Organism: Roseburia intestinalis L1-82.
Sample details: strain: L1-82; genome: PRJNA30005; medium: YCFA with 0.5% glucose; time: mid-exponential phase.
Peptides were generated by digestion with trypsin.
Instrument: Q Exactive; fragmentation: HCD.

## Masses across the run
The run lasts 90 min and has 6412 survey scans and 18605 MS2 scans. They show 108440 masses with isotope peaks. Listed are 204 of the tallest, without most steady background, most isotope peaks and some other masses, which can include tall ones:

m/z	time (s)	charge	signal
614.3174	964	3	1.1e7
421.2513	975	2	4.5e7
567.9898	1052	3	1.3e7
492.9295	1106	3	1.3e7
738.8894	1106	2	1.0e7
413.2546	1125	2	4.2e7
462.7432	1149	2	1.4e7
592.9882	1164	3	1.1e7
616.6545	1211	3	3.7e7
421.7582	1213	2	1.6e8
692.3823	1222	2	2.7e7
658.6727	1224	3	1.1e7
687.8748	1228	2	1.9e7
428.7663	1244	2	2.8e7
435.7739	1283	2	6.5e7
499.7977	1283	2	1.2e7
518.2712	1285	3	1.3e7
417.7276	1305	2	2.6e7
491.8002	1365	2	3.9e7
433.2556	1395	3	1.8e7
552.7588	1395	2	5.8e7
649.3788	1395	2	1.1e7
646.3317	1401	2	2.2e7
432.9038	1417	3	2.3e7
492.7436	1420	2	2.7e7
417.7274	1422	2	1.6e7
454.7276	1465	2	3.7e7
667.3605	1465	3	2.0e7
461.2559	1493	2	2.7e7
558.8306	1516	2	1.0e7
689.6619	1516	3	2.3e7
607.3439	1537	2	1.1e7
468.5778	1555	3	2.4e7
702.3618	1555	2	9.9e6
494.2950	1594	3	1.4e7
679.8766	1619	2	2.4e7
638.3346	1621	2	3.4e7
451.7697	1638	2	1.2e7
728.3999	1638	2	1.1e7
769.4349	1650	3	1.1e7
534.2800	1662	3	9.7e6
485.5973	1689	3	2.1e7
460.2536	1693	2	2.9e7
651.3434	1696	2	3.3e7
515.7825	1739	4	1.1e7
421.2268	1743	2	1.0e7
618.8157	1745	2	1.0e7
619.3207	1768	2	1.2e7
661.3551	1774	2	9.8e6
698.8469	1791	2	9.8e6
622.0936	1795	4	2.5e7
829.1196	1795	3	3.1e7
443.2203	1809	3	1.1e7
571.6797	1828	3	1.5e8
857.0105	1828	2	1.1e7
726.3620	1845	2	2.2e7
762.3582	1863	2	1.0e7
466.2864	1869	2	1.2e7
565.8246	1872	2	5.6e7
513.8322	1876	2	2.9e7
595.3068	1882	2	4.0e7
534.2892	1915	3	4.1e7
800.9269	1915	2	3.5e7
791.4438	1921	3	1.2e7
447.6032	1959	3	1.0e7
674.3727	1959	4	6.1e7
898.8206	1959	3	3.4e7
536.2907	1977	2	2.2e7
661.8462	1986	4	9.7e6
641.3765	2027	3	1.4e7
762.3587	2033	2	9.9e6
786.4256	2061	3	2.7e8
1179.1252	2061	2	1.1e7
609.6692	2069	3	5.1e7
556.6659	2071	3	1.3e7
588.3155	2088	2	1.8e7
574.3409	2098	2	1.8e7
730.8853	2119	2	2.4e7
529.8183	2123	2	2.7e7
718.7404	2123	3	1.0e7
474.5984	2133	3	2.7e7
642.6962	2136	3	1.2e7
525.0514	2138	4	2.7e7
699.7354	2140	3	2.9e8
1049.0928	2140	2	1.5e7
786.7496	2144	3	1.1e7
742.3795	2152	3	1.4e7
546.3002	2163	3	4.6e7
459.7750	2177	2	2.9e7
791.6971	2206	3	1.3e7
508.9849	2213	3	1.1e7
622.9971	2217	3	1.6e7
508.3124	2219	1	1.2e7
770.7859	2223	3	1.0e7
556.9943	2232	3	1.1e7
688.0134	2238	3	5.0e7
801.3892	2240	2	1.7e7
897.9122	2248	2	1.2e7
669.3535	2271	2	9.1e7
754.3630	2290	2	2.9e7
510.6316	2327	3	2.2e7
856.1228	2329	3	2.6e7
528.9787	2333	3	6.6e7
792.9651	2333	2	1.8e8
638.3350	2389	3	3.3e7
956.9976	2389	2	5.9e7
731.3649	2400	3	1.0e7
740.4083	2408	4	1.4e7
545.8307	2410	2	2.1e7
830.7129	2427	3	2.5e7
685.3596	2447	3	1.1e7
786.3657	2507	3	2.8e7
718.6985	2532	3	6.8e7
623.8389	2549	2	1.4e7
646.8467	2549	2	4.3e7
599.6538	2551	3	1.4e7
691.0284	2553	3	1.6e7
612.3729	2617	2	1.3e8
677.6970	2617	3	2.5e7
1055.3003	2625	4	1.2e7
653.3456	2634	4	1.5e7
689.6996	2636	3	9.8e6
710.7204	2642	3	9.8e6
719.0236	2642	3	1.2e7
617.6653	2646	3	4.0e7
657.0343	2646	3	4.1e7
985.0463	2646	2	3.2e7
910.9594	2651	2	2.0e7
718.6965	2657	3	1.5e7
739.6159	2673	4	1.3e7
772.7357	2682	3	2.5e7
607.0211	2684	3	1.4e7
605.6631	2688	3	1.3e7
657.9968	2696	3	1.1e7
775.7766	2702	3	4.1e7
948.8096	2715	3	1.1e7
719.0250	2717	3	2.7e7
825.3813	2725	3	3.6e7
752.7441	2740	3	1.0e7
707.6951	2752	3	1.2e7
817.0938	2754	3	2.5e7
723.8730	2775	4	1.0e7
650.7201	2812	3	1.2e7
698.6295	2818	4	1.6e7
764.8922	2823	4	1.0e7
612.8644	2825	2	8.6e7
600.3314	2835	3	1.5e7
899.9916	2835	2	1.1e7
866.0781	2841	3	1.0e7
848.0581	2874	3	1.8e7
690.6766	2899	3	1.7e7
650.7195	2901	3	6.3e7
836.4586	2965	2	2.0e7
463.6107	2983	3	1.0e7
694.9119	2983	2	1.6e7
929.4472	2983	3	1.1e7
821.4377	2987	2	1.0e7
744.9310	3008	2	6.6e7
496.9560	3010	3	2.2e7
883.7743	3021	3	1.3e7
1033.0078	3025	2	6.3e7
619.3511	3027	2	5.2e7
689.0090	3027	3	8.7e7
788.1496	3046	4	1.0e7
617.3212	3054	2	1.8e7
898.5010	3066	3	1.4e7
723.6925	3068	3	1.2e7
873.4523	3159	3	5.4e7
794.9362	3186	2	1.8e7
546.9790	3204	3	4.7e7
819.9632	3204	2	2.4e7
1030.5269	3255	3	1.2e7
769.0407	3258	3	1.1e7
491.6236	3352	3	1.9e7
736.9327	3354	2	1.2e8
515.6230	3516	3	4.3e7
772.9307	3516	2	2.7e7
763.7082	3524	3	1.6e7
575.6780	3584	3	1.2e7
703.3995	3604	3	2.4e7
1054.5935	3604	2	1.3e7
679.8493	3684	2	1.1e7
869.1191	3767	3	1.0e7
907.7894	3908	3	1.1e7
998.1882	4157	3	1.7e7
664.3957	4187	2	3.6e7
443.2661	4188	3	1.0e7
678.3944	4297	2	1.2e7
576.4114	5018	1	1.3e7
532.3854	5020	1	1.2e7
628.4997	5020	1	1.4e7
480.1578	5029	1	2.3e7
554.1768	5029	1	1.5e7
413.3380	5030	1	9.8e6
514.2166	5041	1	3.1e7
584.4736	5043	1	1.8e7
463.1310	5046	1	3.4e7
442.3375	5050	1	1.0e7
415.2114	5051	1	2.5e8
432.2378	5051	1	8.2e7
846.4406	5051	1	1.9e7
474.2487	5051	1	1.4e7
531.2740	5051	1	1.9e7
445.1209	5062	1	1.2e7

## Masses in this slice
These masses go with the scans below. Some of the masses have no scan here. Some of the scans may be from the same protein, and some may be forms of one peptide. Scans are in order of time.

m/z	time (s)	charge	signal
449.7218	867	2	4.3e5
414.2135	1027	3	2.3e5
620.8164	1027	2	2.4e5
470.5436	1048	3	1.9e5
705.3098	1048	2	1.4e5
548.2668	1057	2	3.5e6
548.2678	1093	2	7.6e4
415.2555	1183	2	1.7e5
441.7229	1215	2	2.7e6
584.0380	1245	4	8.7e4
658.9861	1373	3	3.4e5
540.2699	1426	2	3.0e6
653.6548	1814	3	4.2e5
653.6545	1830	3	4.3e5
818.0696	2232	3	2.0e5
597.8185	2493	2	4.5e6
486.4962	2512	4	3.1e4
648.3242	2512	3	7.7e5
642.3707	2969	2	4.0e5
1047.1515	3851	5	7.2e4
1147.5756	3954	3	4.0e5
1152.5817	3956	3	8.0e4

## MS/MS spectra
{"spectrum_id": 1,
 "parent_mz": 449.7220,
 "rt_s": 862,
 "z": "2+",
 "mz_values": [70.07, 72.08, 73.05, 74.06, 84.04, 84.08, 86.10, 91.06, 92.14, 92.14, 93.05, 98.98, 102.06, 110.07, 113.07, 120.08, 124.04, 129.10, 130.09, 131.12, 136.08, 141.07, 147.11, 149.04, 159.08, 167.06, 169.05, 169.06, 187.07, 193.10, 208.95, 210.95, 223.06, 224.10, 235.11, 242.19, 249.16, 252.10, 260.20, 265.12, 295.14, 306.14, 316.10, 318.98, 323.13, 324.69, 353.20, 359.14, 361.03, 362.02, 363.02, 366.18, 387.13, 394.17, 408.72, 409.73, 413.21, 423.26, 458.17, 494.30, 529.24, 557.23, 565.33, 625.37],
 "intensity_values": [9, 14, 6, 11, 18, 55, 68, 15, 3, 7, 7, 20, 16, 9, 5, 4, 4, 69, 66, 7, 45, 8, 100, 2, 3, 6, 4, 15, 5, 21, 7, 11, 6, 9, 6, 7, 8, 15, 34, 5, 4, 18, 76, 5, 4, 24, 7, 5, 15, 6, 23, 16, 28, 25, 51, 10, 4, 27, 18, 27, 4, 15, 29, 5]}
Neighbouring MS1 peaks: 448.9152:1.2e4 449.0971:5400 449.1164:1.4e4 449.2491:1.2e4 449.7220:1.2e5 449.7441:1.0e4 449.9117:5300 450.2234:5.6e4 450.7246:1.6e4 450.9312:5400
Best candidate: EGM[Oxidation]AAYIK (confidence 99%)
Ions assigned:
y_1: 147.11
y_2: 260.20
y_3: 423.26
y_4: 494.30
y_5: 565.33
b_2: 187.07
y_1-18: 129.10
y_1-17: 130.09
y_2-18: 242.19
b_2-18: 169.06
b_3-18: 316.10
b_4-18: 387.13
b_5-18: 458.17
a_1: 102.06
a_2: 159.08
internal-AY: 235.11
internal-AAY: 306.14
immonium E-18: 84.04
immonium K-17: 84.08
immonium L/I: 86.10
immonium Y: 136.08

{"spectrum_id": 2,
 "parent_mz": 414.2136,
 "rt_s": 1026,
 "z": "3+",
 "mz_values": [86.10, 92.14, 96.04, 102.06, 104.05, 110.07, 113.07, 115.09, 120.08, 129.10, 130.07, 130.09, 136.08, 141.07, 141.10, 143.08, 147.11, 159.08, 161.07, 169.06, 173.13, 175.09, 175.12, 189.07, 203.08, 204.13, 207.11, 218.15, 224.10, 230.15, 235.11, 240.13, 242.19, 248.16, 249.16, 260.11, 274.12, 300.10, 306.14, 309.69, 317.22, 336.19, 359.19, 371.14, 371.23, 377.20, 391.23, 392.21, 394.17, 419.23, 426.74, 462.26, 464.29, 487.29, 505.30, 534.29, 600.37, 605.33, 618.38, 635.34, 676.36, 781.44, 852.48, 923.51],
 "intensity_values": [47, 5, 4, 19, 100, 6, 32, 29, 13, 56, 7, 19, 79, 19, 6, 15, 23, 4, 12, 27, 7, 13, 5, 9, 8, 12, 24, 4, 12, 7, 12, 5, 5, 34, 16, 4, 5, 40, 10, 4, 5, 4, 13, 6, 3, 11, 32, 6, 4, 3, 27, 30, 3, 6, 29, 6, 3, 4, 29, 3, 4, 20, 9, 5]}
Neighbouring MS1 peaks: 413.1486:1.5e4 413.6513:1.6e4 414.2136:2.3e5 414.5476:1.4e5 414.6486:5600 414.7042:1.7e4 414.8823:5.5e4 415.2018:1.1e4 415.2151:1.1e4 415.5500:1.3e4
Best candidate: EGMAAYIKETK (confidence 99%)
Ions assigned:
y_1: 147.11
y_2: 248.16
y_3: 377.20
y_4: 505.30
y_5: 618.38
y_5^2+: 309.69
y_6: 781.44
y_6^2+: 391.23
y_7: 852.48
y_7^2+: 426.74
y_8: 923.51
y_8^2+: 462.26
y_1-18: 129.10
y_1-17: 130.09
y_2-18: 230.15
y_3-18: 359.19
y_4-18: 487.29
y_5-18: 600.37
b_2-18: 169.06
b_3-18: 300.10
b_4-18: 371.14
a_1: 102.06
a_2: 159.08
internal-AA-28: 115.09
internal-AA: 143.08
internal-GM-28: 161.07
internal-MA-28: 175.09
internal-GM: 189.07
internal-MA: 203.08
internal-AY-28: 207.11
internal-AY: 235.11
internal-IK: 242.19
internal-GMA: 260.11
internal-MAA: 274.12
internal-AAY: 306.14
internal-IKE: 371.23
internal-AAYI: 419.23
internal-YIKE: 534.29
immonium L/I: 86.10
immonium M: 104.05
immonium Y: 136.08

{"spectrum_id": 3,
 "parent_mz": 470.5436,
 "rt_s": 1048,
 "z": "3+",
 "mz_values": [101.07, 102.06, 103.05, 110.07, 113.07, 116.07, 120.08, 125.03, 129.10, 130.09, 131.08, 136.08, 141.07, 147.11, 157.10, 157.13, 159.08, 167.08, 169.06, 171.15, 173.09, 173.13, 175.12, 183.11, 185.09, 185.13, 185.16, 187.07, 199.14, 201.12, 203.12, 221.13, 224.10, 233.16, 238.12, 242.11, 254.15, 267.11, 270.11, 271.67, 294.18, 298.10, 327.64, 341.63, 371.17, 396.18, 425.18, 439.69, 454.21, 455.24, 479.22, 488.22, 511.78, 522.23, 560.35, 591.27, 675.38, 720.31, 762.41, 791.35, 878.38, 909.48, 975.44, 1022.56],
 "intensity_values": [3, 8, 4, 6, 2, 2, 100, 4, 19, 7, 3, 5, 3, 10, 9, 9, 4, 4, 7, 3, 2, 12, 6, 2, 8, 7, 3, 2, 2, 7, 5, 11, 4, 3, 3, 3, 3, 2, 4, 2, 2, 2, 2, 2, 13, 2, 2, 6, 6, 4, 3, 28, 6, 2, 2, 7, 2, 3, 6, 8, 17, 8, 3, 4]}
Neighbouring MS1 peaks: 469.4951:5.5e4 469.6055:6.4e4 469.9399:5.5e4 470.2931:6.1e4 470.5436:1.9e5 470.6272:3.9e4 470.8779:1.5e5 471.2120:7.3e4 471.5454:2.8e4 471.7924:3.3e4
Best candidate: EGTFPSAEHC[Carbamidomethyl]FK (confidence 99%)
Ions assigned:
y_1: 147.11
y_2: 294.18
y_3: 454.21
y_4: 591.27
y_5: 720.31
y_6: 791.35
y_6^2+: 396.18
y_7: 878.38
y_7^2+: 439.69
y_8: 975.44
y_8^2+: 488.22
b_2: 187.07
y_1-18: 129.10
y_1-17: 130.09
y_8-18^2+: 479.22
b_2-18: 169.06
b_3-18: 270.11
a_1: 102.06
a_2: 159.08
internal-PS-28: 157.10
internal-PS-18: 167.08
internal-PS: 185.09
internal-EH: 267.11
internal-HC[Carbamidomethyl]: 298.10
internal-SAEH: 425.18
internal-PSAEH: 522.23
immonium H: 110.07
immonium F: 120.08
Probably mixed in: LATVIFSDEKKR/3 at m/z 469.61, with y_1 175.12, b_2 185.13, y_4 560.35, y_5 675.38, y_6 762.41, y_7 909.48, y_8 1022.56

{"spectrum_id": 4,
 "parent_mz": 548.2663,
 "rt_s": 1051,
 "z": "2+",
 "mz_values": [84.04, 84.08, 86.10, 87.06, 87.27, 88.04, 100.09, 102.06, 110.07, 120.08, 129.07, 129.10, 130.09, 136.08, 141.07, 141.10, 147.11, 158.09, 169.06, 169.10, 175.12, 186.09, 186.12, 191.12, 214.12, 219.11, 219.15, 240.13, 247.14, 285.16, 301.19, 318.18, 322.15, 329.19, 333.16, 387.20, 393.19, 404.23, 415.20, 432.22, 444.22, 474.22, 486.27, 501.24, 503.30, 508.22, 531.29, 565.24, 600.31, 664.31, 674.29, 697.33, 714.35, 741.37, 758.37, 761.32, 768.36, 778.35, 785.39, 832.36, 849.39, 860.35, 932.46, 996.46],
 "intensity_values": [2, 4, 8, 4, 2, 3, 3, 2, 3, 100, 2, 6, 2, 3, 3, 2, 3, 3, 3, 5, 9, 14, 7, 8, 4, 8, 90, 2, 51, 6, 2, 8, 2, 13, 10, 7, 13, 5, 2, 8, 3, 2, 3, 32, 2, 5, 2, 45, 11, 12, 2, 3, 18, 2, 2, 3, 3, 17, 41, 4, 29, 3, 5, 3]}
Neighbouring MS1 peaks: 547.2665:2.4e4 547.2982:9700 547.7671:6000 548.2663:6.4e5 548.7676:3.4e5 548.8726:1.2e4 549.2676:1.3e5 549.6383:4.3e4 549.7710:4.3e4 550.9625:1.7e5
Best candidate: VFANVGDAM[Oxidation]R (confidence 99%)
Ions assigned:
y_1: 175.12
y_2: 322.15
y_3: 393.19
y_4: 508.22
y_5: 565.24
y_6: 664.31
y_7: 778.35
y_8: 849.39
y_9: 996.46
b_2: 247.14
b_3: 318.18
b_4: 432.22
b_5: 531.29
y_1-17: 158.09
y_3-64: 329.19
y_4-64: 444.22
y_5-64: 501.24
y_6-64: 600.31
y_7-64: 714.35
y_7-17: 761.32
y_8-64: 785.39
y_8-17: 832.36
y_9-64: 932.46
b_4-17: 415.20
a_2: 219.15
a_4: 404.23
a_5: 503.30
internal-AN: 186.09
internal-NV-28: 186.12
internal-FA-28: 191.12
internal-NV: 214.12
internal-FA: 219.11
internal-ANV: 285.16
internal-FAN: 333.16
immonium N: 87.06
immonium D: 88.04
immonium F: 120.08

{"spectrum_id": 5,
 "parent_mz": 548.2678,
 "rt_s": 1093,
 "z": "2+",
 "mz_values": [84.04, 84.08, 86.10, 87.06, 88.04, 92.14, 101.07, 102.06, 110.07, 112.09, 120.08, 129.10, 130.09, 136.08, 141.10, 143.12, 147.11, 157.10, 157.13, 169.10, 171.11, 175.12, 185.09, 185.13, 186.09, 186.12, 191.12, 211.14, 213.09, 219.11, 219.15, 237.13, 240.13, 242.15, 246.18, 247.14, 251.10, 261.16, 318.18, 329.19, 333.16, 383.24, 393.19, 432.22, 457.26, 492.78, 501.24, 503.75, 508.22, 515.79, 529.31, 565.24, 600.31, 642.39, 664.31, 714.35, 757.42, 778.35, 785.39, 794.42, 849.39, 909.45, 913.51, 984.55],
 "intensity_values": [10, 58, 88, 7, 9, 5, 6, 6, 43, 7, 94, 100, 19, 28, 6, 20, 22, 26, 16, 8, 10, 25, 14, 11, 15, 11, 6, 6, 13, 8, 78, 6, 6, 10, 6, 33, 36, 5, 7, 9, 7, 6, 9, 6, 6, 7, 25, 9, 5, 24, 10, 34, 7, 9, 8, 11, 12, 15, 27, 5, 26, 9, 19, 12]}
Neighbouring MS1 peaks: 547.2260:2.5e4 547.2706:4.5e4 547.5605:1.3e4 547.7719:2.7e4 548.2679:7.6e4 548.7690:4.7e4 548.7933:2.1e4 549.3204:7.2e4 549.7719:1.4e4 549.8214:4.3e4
Same precursor as scan 4. Shared peaks include that scan's b_4, y_1, y_3, y_4, y_5, y_6, y_7 and y_8.
Best candidate: VFANVGDAM[Oxidation]R (confidence 99%)
Ions assigned:
y_1: 175.12
y_3: 393.19
y_4: 508.22
y_5: 565.24
y_6: 664.31
y_7: 778.35
y_8: 849.39
b_2: 247.14
b_3: 318.18
b_4: 432.22
y_3-64: 329.19
y_5-64: 501.24
y_6-64: 600.31
y_7-64: 714.35
y_8-64: 785.39
a_2: 219.15
internal-FAN: 333.16
immonium N: 87.06
immonium D: 88.04
immonium R-17: 112.09
immonium F: 120.08

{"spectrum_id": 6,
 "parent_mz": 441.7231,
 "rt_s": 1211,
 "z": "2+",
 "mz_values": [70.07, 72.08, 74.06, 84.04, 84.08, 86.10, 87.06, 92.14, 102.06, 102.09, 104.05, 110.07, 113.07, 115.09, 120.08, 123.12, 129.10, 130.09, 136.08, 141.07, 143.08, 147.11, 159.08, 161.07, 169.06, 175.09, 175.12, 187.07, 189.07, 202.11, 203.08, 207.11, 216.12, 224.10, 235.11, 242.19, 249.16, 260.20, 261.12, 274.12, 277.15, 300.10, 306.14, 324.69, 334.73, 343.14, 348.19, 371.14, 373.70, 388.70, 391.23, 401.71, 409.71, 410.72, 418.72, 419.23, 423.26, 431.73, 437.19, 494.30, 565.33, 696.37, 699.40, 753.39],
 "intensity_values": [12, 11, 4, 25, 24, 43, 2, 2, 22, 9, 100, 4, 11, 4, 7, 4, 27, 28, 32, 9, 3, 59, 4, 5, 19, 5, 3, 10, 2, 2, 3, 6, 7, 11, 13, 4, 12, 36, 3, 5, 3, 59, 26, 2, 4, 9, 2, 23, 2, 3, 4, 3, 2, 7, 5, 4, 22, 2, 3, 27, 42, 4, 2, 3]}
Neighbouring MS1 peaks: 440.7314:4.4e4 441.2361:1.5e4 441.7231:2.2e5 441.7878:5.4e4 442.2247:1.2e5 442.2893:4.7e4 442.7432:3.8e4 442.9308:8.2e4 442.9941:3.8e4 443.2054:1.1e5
Compared with scan 1, this peptide measures about 16.00 Da lighter. The peaks in common include scan 1's b_2, y_1, y_2, y_3, y_4 and y_5.
Best candidate: EGMAAYIK (confidence 99%)
Ions assigned:
y_1: 147.11
y_2: 260.20
y_3: 423.26
y_4: 494.30
y_5: 565.33
y_6: 696.37
y_7: 753.39
b_2: 187.07
y_1-18: 129.10
y_1-17: 130.09
y_2-18: 242.19
b_2-18: 169.06
b_3-18: 300.10
b_4-18: 371.14
a_1: 102.06
a_2: 159.08
internal-AA-28: 115.09
internal-AA: 143.08
internal-GM-28: 161.07
internal-MA-28: 175.09
internal-GM: 189.07
internal-MA: 203.08
internal-AY-28: 207.11
internal-AY: 235.11
internal-YI-28: 249.16
internal-MAA: 274.12
internal-YI: 277.15
internal-AAY: 306.14
internal-AYI: 348.19
internal-AAYI: 419.23
internal-MAAY: 437.19
immonium E-18: 84.04
immonium K-17: 84.08
immonium L/I: 86.10
immonium M: 104.05
immonium Y: 136.08

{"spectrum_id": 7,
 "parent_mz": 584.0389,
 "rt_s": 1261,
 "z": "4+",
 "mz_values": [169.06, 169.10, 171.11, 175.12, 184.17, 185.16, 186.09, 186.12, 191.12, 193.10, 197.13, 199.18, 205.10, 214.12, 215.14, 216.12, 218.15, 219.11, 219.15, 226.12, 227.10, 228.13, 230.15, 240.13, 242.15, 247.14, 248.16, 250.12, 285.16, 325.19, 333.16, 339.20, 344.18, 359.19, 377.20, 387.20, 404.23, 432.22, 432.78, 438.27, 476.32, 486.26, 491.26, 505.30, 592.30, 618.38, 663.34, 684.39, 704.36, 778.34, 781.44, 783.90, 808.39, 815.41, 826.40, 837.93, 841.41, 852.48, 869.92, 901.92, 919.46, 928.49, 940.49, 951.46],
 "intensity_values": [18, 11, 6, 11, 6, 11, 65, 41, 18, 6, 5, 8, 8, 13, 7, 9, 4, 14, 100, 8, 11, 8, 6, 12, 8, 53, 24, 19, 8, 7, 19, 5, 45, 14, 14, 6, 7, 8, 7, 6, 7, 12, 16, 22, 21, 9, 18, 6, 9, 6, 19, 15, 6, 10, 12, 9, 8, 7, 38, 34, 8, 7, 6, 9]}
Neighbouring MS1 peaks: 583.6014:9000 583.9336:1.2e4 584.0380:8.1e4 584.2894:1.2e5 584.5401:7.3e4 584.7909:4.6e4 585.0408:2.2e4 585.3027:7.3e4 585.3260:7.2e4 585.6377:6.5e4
Relative to scan 2, this peptide measures about 1092.51 Da heavier. Recurring here: scan 2's y_2, y_3, y_4, y_5, y_6 and y_7.
Best candidate: VFANVGDAM[Oxidation]REGM[Oxidation]AAYIKETK (confidence 90%)
Ions assigned:
y_2: 248.16
y_3: 377.20
y_4: 505.30
y_5: 618.38
y_6: 781.44
y_7: 852.48
y_16^2+: 901.92
y_17^2+: 951.46
b_2: 247.14
b_4: 432.22
y_2-18: 230.15
y_3-18: 359.19
y_16-64^2+: 869.92
y_17-64^2+: 919.46
a_2: 219.15
a_4: 404.23
internal-ANV: 285.16
internal-FAN: 333.16

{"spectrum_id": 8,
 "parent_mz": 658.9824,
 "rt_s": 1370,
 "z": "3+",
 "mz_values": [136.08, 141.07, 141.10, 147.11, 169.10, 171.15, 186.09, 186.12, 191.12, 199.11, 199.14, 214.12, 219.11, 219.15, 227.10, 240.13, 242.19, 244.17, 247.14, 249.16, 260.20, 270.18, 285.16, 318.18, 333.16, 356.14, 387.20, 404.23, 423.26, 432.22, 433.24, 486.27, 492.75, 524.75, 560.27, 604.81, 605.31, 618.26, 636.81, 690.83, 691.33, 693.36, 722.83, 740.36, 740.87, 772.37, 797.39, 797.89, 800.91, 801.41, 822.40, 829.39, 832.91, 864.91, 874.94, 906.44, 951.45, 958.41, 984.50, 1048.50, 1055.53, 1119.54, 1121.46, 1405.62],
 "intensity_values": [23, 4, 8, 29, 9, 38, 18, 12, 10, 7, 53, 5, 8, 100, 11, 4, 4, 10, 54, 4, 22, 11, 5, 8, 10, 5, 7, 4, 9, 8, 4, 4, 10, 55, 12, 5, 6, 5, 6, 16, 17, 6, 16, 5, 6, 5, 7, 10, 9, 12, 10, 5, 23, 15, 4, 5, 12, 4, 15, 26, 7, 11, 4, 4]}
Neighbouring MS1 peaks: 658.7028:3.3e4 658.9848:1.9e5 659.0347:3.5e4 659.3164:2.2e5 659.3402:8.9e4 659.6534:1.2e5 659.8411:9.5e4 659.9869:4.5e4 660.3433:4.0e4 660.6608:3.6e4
Compared with scan 7, this peptide measures about 358.20 Da lighter. Recurring here: scan 7's b_2 and b_4. Shifted by that mass, divided by the ion's charge: scan 7's y_16^2+ to 722.83 (y_13^2+ here), y_17^2+ to 772.37 (y_14^2+ here).
Best candidate: VFANVGDAM[Oxidation]REGM[Oxidation]AAYIK (confidence 90%)
Ions assigned:
y_1: 147.11
y_2: 260.20
y_3: 423.26
y_11^2+: 636.81
y_13^2+: 722.83
y_14^2+: 772.37
y_15^2+: 829.39
y_16^2+: 864.91
b_2: 247.14
b_3: 318.18
b_4: 432.22
y_2-18: 242.19
y_11-64^2+: 604.81
y_13-64^2+: 690.83
y_14-64^2+: 740.36
y_15-64^2+: 797.39
y_16-64^2+: 832.91
a_2: 219.15
a_4: 404.23
internal-ANV: 285.16
internal-FAN: 333.16
immonium Y: 136.08
y_11-64^2+ isotope: 605.31
y_13-64^2+ isotope: 691.33
y_14-64^2+ isotope: 740.87
y_15-64^2+ isotope: 797.89
Probably mixed in: VVAPEELM[Oxidation]NTAK/2 at m/z 659.34, with b_2 199.14, b_3 270.18, y_4 433.24, y_6 693.36, y_7 822.40, y_8 951.45, y_9 1048.50, y_10 1119.54

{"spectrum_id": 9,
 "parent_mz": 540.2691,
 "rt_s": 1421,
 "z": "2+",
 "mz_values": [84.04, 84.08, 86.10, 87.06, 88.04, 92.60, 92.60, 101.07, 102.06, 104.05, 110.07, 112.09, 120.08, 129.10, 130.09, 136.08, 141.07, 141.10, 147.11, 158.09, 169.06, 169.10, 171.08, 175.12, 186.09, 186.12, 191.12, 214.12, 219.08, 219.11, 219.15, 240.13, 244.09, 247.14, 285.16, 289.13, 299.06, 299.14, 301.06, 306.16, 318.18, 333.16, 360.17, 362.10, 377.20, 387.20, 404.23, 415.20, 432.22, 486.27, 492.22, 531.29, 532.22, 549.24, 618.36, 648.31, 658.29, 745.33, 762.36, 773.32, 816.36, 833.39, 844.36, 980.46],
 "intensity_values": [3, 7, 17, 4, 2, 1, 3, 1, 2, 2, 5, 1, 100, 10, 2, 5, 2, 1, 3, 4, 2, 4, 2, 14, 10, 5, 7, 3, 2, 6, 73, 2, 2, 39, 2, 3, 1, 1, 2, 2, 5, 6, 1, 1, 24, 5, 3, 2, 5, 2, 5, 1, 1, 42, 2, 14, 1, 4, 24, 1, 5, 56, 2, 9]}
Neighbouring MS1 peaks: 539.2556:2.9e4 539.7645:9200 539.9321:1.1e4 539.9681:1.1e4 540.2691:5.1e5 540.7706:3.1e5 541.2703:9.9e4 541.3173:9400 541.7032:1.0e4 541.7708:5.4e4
Compared with scan 4, the neutral mass is about 15.99 Da lighter. The peaks in common include that scan's b_2, b_3, b_4, b_5 and y_1. Shifted by that mass: scan 4's y_2 to 306.16, y_3 to 377.20, y_4 to 492.22, y_5 to 549.24, y_6 to 648.31.
Best candidate: VFANVGDAMR (confidence 99%)
Ions assigned:
y_1: 175.12
y_2: 306.16
y_3: 377.20
y_4: 492.22
y_5: 549.24
y_6: 648.31
y_7: 762.36
y_8: 833.39
y_9: 980.46
b_2: 247.14
b_3: 318.18
b_4: 432.22
b_5: 531.29
y_1-17: 158.09
y_2-17: 289.13
y_3-17: 360.17
y_5-17: 532.22
y_7-17: 745.33
y_8-17: 816.36
b_4-17: 415.20
a_2: 219.15
a_4: 404.23
internal-AN: 186.09
internal-NV-28: 186.12
internal-FA-28: 191.12
internal-NV: 214.12
internal-FA: 219.11
internal-GDA: 244.09
internal-ANV: 285.16
internal-FAN: 333.16
immonium N: 87.06
immonium D: 88.04
immonium M: 104.05
immonium R-17: 112.09
immonium F: 120.08

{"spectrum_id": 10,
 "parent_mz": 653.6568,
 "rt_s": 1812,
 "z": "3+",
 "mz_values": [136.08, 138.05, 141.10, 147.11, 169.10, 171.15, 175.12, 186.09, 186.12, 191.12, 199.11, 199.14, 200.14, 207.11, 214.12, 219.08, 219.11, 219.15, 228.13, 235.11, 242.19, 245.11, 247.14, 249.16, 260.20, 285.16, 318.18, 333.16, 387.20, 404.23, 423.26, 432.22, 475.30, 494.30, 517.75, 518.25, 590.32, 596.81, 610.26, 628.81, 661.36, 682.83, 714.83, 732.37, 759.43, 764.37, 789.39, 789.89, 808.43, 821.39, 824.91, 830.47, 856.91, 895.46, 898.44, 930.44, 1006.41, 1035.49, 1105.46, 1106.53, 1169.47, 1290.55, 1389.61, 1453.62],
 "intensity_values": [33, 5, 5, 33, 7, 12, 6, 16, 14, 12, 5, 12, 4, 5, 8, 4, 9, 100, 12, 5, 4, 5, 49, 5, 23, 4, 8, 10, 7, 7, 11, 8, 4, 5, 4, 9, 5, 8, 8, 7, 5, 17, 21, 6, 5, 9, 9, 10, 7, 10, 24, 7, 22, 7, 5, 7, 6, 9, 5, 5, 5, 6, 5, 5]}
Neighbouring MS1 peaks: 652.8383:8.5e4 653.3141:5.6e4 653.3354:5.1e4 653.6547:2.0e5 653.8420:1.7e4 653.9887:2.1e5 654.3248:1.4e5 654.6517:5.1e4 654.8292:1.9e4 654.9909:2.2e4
Against scan 8, the neutral mass is about 15.98 Da lighter. The peaks in common include scan 8's b_2, b_3, b_4, y_1, y_2 and y_3. Moved by the same mass, divided by the ion's charge: that scan's y_11^2+ to 628.81, y_13^2+ to 714.83, y_14^2+ to 764.37, y_15^2+ to 821.39, y_16^2+ to 856.91.
Best candidate: VFANVGDAMREGM[Oxidation]AAYIK (confidence 70%) / VFANVGDAM[Oxidation]REGMAAYIK (confidence 30%)
These differ only in where the modification sits.
Ions assigned under the best match:
y_1: 147.11
y_2: 260.20
y_3: 423.26
y_4: 494.30
y_11^2+: 628.81
y_13^2+: 714.83
y_14^2+: 764.37
y_15^2+: 821.39
y_16^2+: 856.91
y_17^2+: 930.44
b_2: 247.14
b_3: 318.18
b_4: 432.22
y_2-18: 242.19
y_11-64^2+: 596.81
y_13-64^2+: 682.83
y_14-64^2+: 732.37
y_15-64^2+: 789.39
y_16-64^2+: 824.91
y_17-64^2+: 898.44
a_2: 219.15
a_4: 404.23
internal-AN: 186.09
internal-NV-28: 186.12
internal-FA-28: 191.12
internal-AY-28: 207.11
internal-NV: 214.12
internal-M[Oxidation]A: 219.08
internal-FA: 219.11
internal-AY: 235.11
internal-ANV: 285.16
internal-FAN: 333.16
immonium Y: 136.08
y_15-64^2+ isotope: 789.89

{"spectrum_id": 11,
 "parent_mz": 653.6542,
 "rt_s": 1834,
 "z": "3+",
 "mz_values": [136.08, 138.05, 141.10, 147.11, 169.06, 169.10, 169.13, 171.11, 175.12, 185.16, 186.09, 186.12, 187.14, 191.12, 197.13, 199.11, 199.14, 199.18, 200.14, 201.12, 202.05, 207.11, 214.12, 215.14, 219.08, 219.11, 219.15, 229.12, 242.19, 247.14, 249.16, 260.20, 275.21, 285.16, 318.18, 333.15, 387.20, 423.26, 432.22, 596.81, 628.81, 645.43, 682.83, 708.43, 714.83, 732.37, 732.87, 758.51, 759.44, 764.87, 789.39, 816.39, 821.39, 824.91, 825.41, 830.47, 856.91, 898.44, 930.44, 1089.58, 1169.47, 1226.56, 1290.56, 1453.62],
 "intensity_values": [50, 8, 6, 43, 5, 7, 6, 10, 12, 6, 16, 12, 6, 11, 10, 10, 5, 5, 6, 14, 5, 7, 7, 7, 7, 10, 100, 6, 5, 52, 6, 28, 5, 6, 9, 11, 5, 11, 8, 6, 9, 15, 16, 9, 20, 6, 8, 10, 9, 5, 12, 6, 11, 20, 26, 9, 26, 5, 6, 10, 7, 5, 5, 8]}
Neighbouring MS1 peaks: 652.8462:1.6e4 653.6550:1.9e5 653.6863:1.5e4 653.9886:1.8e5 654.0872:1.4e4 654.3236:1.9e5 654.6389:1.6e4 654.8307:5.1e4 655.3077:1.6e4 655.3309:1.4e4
Relative to scan 8, this peptide measures about 15.98 Da lighter. Shared peaks include that scan's b_2, b_3, b_4, y_1, y_2 and y_3. Shifted by that mass, divided by the ion's charge: that scan's y_11^2+ to 628.81, y_13^2+ to 714.83, y_15^2+ to 821.39, y_16^2+ to 856.91.
Best candidate: VFANVGDAMREGM[Oxidation]AAYIK (confidence 75%) / VFANVGDAM[Oxidation]REGMAAYIK (confidence 20%)
These differ only in where the modification sits.
Ions assigned under the best match:
y_1: 147.11
y_2: 260.20
y_3: 423.26
y_8: 898.44
y_11^2+: 628.81
y_13^2+: 714.83
y_15^2+: 821.39
y_16^2+: 856.91
y_17^2+: 930.44
b_2: 247.14
b_3: 318.18
b_4: 432.22
y_2-18: 242.19
y_11-64^2+: 596.81
y_13-64^2+: 682.83
y_15-64^2+: 789.39
y_16-64^2+: 824.91
a_2: 219.15
internal-AN: 186.09
internal-NV-28: 186.12
internal-FA-28: 191.12
internal-NV: 214.12
internal-M[Oxidation]A: 219.08
internal-FA: 219.11
internal-ANV: 285.16
internal-FAN: 333.15
immonium Y: 136.08
y_16-64^2+ isotope: 825.41

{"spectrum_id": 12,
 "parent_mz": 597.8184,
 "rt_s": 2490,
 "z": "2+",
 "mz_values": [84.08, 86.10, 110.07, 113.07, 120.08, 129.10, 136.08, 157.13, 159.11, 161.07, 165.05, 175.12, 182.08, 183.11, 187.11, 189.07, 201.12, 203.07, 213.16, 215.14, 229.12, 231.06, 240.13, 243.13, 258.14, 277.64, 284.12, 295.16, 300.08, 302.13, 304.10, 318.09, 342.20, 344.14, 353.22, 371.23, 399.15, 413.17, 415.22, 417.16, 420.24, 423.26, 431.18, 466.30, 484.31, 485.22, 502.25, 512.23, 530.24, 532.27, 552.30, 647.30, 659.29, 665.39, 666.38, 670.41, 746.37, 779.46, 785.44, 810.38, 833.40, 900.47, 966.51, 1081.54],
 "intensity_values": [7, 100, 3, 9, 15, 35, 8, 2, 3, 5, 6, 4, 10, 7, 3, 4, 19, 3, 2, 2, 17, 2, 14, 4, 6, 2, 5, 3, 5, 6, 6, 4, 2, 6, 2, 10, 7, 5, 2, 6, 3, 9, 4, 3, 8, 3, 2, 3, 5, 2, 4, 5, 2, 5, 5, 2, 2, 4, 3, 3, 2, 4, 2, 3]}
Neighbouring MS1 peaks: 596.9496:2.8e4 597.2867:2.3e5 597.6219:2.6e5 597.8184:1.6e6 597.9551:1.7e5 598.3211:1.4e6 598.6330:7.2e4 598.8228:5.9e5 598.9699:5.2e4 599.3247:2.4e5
Best candidate: IDDSVIEKLY (confidence 99%)
Ions assigned:
y_1: 182.08
y_2: 295.16
y_3: 423.26
y_4: 552.30
y_5: 665.39
y_8: 966.51
y_9: 1081.54
b_2: 229.12
b_3: 344.14
b_4: 431.18
b_5: 530.24
b_8: 900.47
y_9-18^2+: 532.27
b_4-18: 413.17
b_5-18: 512.23
a_2: 201.12
a_5: 502.25
internal-SV-28: 159.11
internal-SV: 187.11
internal-DS: 203.07
internal-VI: 213.16
internal-IE-28: 215.14
internal-DD: 231.06
internal-EK-18: 240.13
internal-IE: 243.13
internal-EK: 258.14
internal-DSV-18: 284.12
internal-DDS-18: 300.08
internal-DSV: 302.13
internal-DDS: 318.09
internal-VIE: 342.20
internal-IEK-18: 353.22
internal-IEK: 371.23
internal-DSVI: 415.22
internal-DDSV: 417.16
internal-IEKL: 484.31
immonium K-17: 84.08
immonium L/I: 86.10
immonium Y: 136.08
Probably mixed in: HLM[Oxidation]SPLDFSVDELDR/3 at m/z 597.29, with y_1 175.12, b_4 485.22, y_5 647.30, y_6 746.37, b_7 810.38, y_7 833.40

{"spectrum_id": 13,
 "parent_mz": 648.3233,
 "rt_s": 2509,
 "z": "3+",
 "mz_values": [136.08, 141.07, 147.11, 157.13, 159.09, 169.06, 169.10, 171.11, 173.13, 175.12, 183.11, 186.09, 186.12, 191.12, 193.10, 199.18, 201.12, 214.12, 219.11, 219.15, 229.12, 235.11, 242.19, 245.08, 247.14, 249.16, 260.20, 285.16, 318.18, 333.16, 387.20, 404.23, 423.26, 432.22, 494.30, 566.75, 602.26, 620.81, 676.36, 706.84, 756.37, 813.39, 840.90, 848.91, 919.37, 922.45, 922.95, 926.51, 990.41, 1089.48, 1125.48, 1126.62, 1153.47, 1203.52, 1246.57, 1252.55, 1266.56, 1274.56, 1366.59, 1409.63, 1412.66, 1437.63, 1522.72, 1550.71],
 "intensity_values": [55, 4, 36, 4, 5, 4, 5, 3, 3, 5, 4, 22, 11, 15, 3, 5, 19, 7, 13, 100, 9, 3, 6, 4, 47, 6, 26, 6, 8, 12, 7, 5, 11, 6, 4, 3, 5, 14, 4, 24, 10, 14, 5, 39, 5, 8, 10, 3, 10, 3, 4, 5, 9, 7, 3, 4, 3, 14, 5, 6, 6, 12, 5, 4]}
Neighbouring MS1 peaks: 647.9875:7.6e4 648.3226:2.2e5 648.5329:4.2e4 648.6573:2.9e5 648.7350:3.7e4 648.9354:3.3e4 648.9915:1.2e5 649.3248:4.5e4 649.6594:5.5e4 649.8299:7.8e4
Against scan 8, this peptide measures about 31.98 Da lighter. Recurring here: scan 8's b_2, b_3, b_4, y_1, y_2 and y_3. Shifted by that mass, divided by the ion's charge: scan 8's y_11^2+ to 620.81, y_13^2+ to 706.84, y_14^2+ to 756.37, y_15^2+ to 813.39, y_16^2+ to 848.91.
Best candidate: VFANVGDAMREGMAAYIK (confidence 99%)
Ions assigned:
y_1: 147.11
y_2: 260.20
y_3: 423.26
y_4: 494.30
y_11^2+: 620.81
y_13: 1412.66
y_13^2+: 706.84
y_14^2+: 756.37
y_15^2+: 813.39
y_16^2+: 848.91
y_17^2+: 922.45
b_2: 247.14
b_3: 318.18
b_4: 432.22
y_2-18: 242.19
a_2: 219.15
a_4: 404.23
internal-AN: 186.09
internal-NV-28: 186.12
internal-FA-28: 191.12
internal-NV: 214.12
internal-FA: 219.11
internal-AY: 235.11
internal-ANV: 285.16
internal-FAN: 333.16
immonium Y: 136.08
y_17^2+ isotope: 922.95

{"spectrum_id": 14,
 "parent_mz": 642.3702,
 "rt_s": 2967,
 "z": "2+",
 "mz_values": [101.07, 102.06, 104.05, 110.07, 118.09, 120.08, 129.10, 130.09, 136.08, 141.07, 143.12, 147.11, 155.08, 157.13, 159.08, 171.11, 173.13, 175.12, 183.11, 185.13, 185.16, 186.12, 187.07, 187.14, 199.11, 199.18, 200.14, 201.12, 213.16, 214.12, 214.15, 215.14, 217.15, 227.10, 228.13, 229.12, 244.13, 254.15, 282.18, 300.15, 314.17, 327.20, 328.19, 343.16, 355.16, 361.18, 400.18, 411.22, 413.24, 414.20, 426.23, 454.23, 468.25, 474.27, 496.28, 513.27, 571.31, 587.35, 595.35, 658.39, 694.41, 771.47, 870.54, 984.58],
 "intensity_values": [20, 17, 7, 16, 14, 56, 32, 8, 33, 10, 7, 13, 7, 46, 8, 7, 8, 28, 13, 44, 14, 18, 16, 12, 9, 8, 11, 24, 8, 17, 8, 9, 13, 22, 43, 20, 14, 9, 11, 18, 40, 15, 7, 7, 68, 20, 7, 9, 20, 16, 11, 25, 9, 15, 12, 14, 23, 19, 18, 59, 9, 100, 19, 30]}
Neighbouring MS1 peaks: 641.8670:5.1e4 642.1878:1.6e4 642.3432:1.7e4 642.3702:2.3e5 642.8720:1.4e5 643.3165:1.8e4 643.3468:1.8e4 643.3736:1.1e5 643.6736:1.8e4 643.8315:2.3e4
Best candidate: ADINVIALIGER (confidence 99%)
Ions assigned:
y_1: 175.12
y_3: 361.18
y_4: 474.27
y_5: 587.35
y_6: 658.39
y_7: 771.47
y_8: 870.54
y_9: 984.58
b_2: 187.07
b_3: 300.15
b_4: 414.20
b_5: 513.27
a_2: 159.08
internal-INV: 327.20
internal-DIN: 343.16
internal-LIGE: 413.24
immonium E: 102.06

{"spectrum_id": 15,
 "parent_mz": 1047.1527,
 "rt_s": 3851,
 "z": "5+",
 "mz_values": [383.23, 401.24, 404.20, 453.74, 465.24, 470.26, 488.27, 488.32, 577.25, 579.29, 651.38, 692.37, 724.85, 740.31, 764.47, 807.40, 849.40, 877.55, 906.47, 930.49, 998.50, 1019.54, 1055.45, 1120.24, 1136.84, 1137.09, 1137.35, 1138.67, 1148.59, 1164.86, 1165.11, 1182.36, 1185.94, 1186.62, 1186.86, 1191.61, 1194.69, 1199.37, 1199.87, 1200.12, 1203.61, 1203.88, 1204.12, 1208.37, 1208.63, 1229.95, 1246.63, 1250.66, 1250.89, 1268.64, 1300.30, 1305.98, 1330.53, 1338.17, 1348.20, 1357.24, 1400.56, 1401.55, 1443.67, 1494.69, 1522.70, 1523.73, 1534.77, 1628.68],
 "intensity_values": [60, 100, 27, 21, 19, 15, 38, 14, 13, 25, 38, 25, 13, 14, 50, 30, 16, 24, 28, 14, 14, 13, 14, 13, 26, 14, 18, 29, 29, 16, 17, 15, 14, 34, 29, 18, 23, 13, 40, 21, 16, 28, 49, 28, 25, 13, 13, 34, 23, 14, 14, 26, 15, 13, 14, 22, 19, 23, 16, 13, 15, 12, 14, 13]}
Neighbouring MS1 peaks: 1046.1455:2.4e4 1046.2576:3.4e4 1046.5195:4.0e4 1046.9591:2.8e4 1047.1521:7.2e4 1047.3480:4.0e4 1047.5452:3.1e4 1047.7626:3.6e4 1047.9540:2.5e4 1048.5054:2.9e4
Best candidate: none found

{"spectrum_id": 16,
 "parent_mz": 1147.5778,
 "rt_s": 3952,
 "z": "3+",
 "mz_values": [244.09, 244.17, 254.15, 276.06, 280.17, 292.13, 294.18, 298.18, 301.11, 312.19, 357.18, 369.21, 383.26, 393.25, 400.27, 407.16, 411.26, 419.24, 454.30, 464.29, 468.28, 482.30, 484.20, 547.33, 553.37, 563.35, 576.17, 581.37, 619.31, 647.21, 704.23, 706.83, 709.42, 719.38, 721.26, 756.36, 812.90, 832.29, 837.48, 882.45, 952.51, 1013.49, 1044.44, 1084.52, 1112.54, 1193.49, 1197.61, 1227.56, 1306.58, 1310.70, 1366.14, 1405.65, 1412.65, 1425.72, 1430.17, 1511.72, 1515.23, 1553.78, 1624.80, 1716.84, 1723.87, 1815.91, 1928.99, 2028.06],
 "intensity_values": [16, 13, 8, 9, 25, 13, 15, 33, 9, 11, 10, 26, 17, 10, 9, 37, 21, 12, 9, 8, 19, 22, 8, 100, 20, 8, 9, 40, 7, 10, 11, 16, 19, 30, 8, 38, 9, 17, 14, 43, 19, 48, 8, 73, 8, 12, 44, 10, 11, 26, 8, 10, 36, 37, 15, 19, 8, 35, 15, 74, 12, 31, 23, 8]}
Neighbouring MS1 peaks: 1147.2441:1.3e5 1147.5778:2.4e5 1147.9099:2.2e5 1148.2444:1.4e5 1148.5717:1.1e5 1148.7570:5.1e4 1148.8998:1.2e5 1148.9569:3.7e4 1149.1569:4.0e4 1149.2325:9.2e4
Best candidate: PVTIGIGAGADC[Carbamidomethyl]DGQVLVYQDLLAMYGDFRPK as its M+1 isotope (confidence 65%) / VPTIGIGAGADC[Carbamidomethyl]DGQVLVYQDLLAMYGDFRPK as its M+1 isotope (confidence 10%) / other (confidence 25%)
The order of two neighbouring residues is in doubt.
Ions assigned under the best match:
y_2: 244.17
y_3: 400.27
y_4: 547.33
y_6: 719.38
y_7: 882.45
y_8: 1013.49
y_9: 1084.52
y_10: 1197.61
y_11: 1310.70
y_12: 1425.72
y_13: 1553.78
y_14: 1716.84
y_15: 1815.91
y_16: 1928.99
y_17: 2028.06
y_24^2+: 1366.14
y_26^2+: 1430.17
y_28^2+: 1515.23
b_3: 298.18
b_4: 411.26
b_5: 468.28
b_6: 581.37
b_8: 709.42
b_10: 837.48
b_11: 952.51
b_12: 1112.54
b_13: 1227.56
b_15: 1412.65
b_16: 1511.72
b_17: 1624.80
b_18: 1723.87
b_3-18: 280.17
b_4-18: 393.25
b_6-18: 563.35
a_4: 383.26
a_6: 553.37
internal-QD: 244.09
internal-DC[Carbamidomethyl]: 276.06
internal-YQ: 292.13
internal-DGQ: 301.11
internal-QDL: 357.18
internal-YQD: 407.16

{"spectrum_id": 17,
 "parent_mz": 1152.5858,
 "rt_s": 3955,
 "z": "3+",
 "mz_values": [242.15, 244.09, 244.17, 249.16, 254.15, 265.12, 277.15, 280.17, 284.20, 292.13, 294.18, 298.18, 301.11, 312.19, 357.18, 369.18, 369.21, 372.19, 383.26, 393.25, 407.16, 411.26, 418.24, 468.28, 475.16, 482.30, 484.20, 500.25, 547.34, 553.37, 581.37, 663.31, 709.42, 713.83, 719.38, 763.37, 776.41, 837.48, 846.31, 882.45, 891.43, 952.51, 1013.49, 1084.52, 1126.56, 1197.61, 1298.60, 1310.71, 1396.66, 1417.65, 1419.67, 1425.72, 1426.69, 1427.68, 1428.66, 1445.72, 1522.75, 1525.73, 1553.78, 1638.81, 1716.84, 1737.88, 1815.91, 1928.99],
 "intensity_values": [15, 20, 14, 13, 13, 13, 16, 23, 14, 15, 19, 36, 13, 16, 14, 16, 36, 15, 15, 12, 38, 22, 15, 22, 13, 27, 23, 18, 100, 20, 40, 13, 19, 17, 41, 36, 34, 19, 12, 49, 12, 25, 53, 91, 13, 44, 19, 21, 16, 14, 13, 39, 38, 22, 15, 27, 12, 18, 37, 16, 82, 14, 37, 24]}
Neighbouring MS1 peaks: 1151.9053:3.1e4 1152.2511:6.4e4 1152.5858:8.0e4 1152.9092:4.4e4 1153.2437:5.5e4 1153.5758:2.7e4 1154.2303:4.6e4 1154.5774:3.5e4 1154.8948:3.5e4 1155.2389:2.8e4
Best candidate: VP[Oxidation]TIGIGAGADC[Carbamidomethyl]DGQVLVYQDLLAMYGDFRPK (confidence 65%) / VPTIGIGAGADC[Carbamidomethyl]DGQVLVYQDLLAM[Oxidation]YGDFRPK (confidence 25%)
These differ only in where the modification sits.
Ions assigned under the best match:
y_2: 244.17
y_4: 547.34
y_6: 719.38
y_7: 882.45
y_8: 1013.49
y_9: 1084.52
y_10: 1197.61
y_12: 1425.72
y_13: 1553.78
y_14: 1716.84
y_15: 1815.91
y_16: 1928.99
internal-IGA: 242.15
internal-GAD: 244.09
internal-IGI: 284.20
internal-DGQ: 301.11
internal-QDL: 357.18
internal-YQD: 407.16

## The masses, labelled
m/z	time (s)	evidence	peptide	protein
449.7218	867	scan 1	EGM[Oxidation]AAYIK	panB
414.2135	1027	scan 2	EGMAAYIKETK	panB
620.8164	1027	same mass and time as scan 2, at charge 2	EGMAAYIKETK	panB
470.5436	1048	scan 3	EGTFPSAEHC[Carbamidomethyl]FK	panB
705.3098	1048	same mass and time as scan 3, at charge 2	EGTFPSAEHC[Carbamidomethyl]FK	panB
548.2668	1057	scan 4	VFANVGDAM[Oxidation]R	panB
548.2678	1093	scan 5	VFANVGDAM[Oxidation]R	panB
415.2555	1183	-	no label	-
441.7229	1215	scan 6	EGMAAYIK	panB
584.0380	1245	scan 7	VFANVGDAM[Oxidation]REGM[Oxidation]AAYIKETK	panB
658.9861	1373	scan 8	VFANVGDAM[Oxidation]REGM[Oxidation]AAYIK	panB
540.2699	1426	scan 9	VFANVGDAMR	panB
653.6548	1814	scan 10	VFANVGDAMREGM[Oxidation]AAYIK (site uncertain)	panB
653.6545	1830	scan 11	VFANVGDAMREGM[Oxidation]AAYIK (site uncertain)	panB
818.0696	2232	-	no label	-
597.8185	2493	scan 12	IDDSVIEKLY	panB
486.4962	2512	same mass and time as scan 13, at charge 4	VFANVGDAMREGMAAYIK	panB
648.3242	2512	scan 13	VFANVGDAMREGMAAYIK	panB
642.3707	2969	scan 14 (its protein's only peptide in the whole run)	ADINVIALIGER	fliI (rests on one peptide)
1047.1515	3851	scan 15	no label	-
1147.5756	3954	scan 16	PVTIGIGAGADC[Carbamidomethyl]DGQVLVYQDLLAMYGDFRPK as its M+1 isotope (uncertain)	-
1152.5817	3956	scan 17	VP[Oxidation]TIGIGAGADC[Carbamidomethyl]DGQVLVYQDLLAMYGDFRPK (site uncertain)	panB

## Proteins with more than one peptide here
- Scans 1, 2, 3, 4, 5, 6, 7, 8, 9, 10, 11, 12, 13 and 17: 8 peptides of 3-methyl-2-oxobutanoate hydroxymethyltransferase (panB, C7GCJ1). These scans cover residues 200-231 and 235-277 of its 277 residues.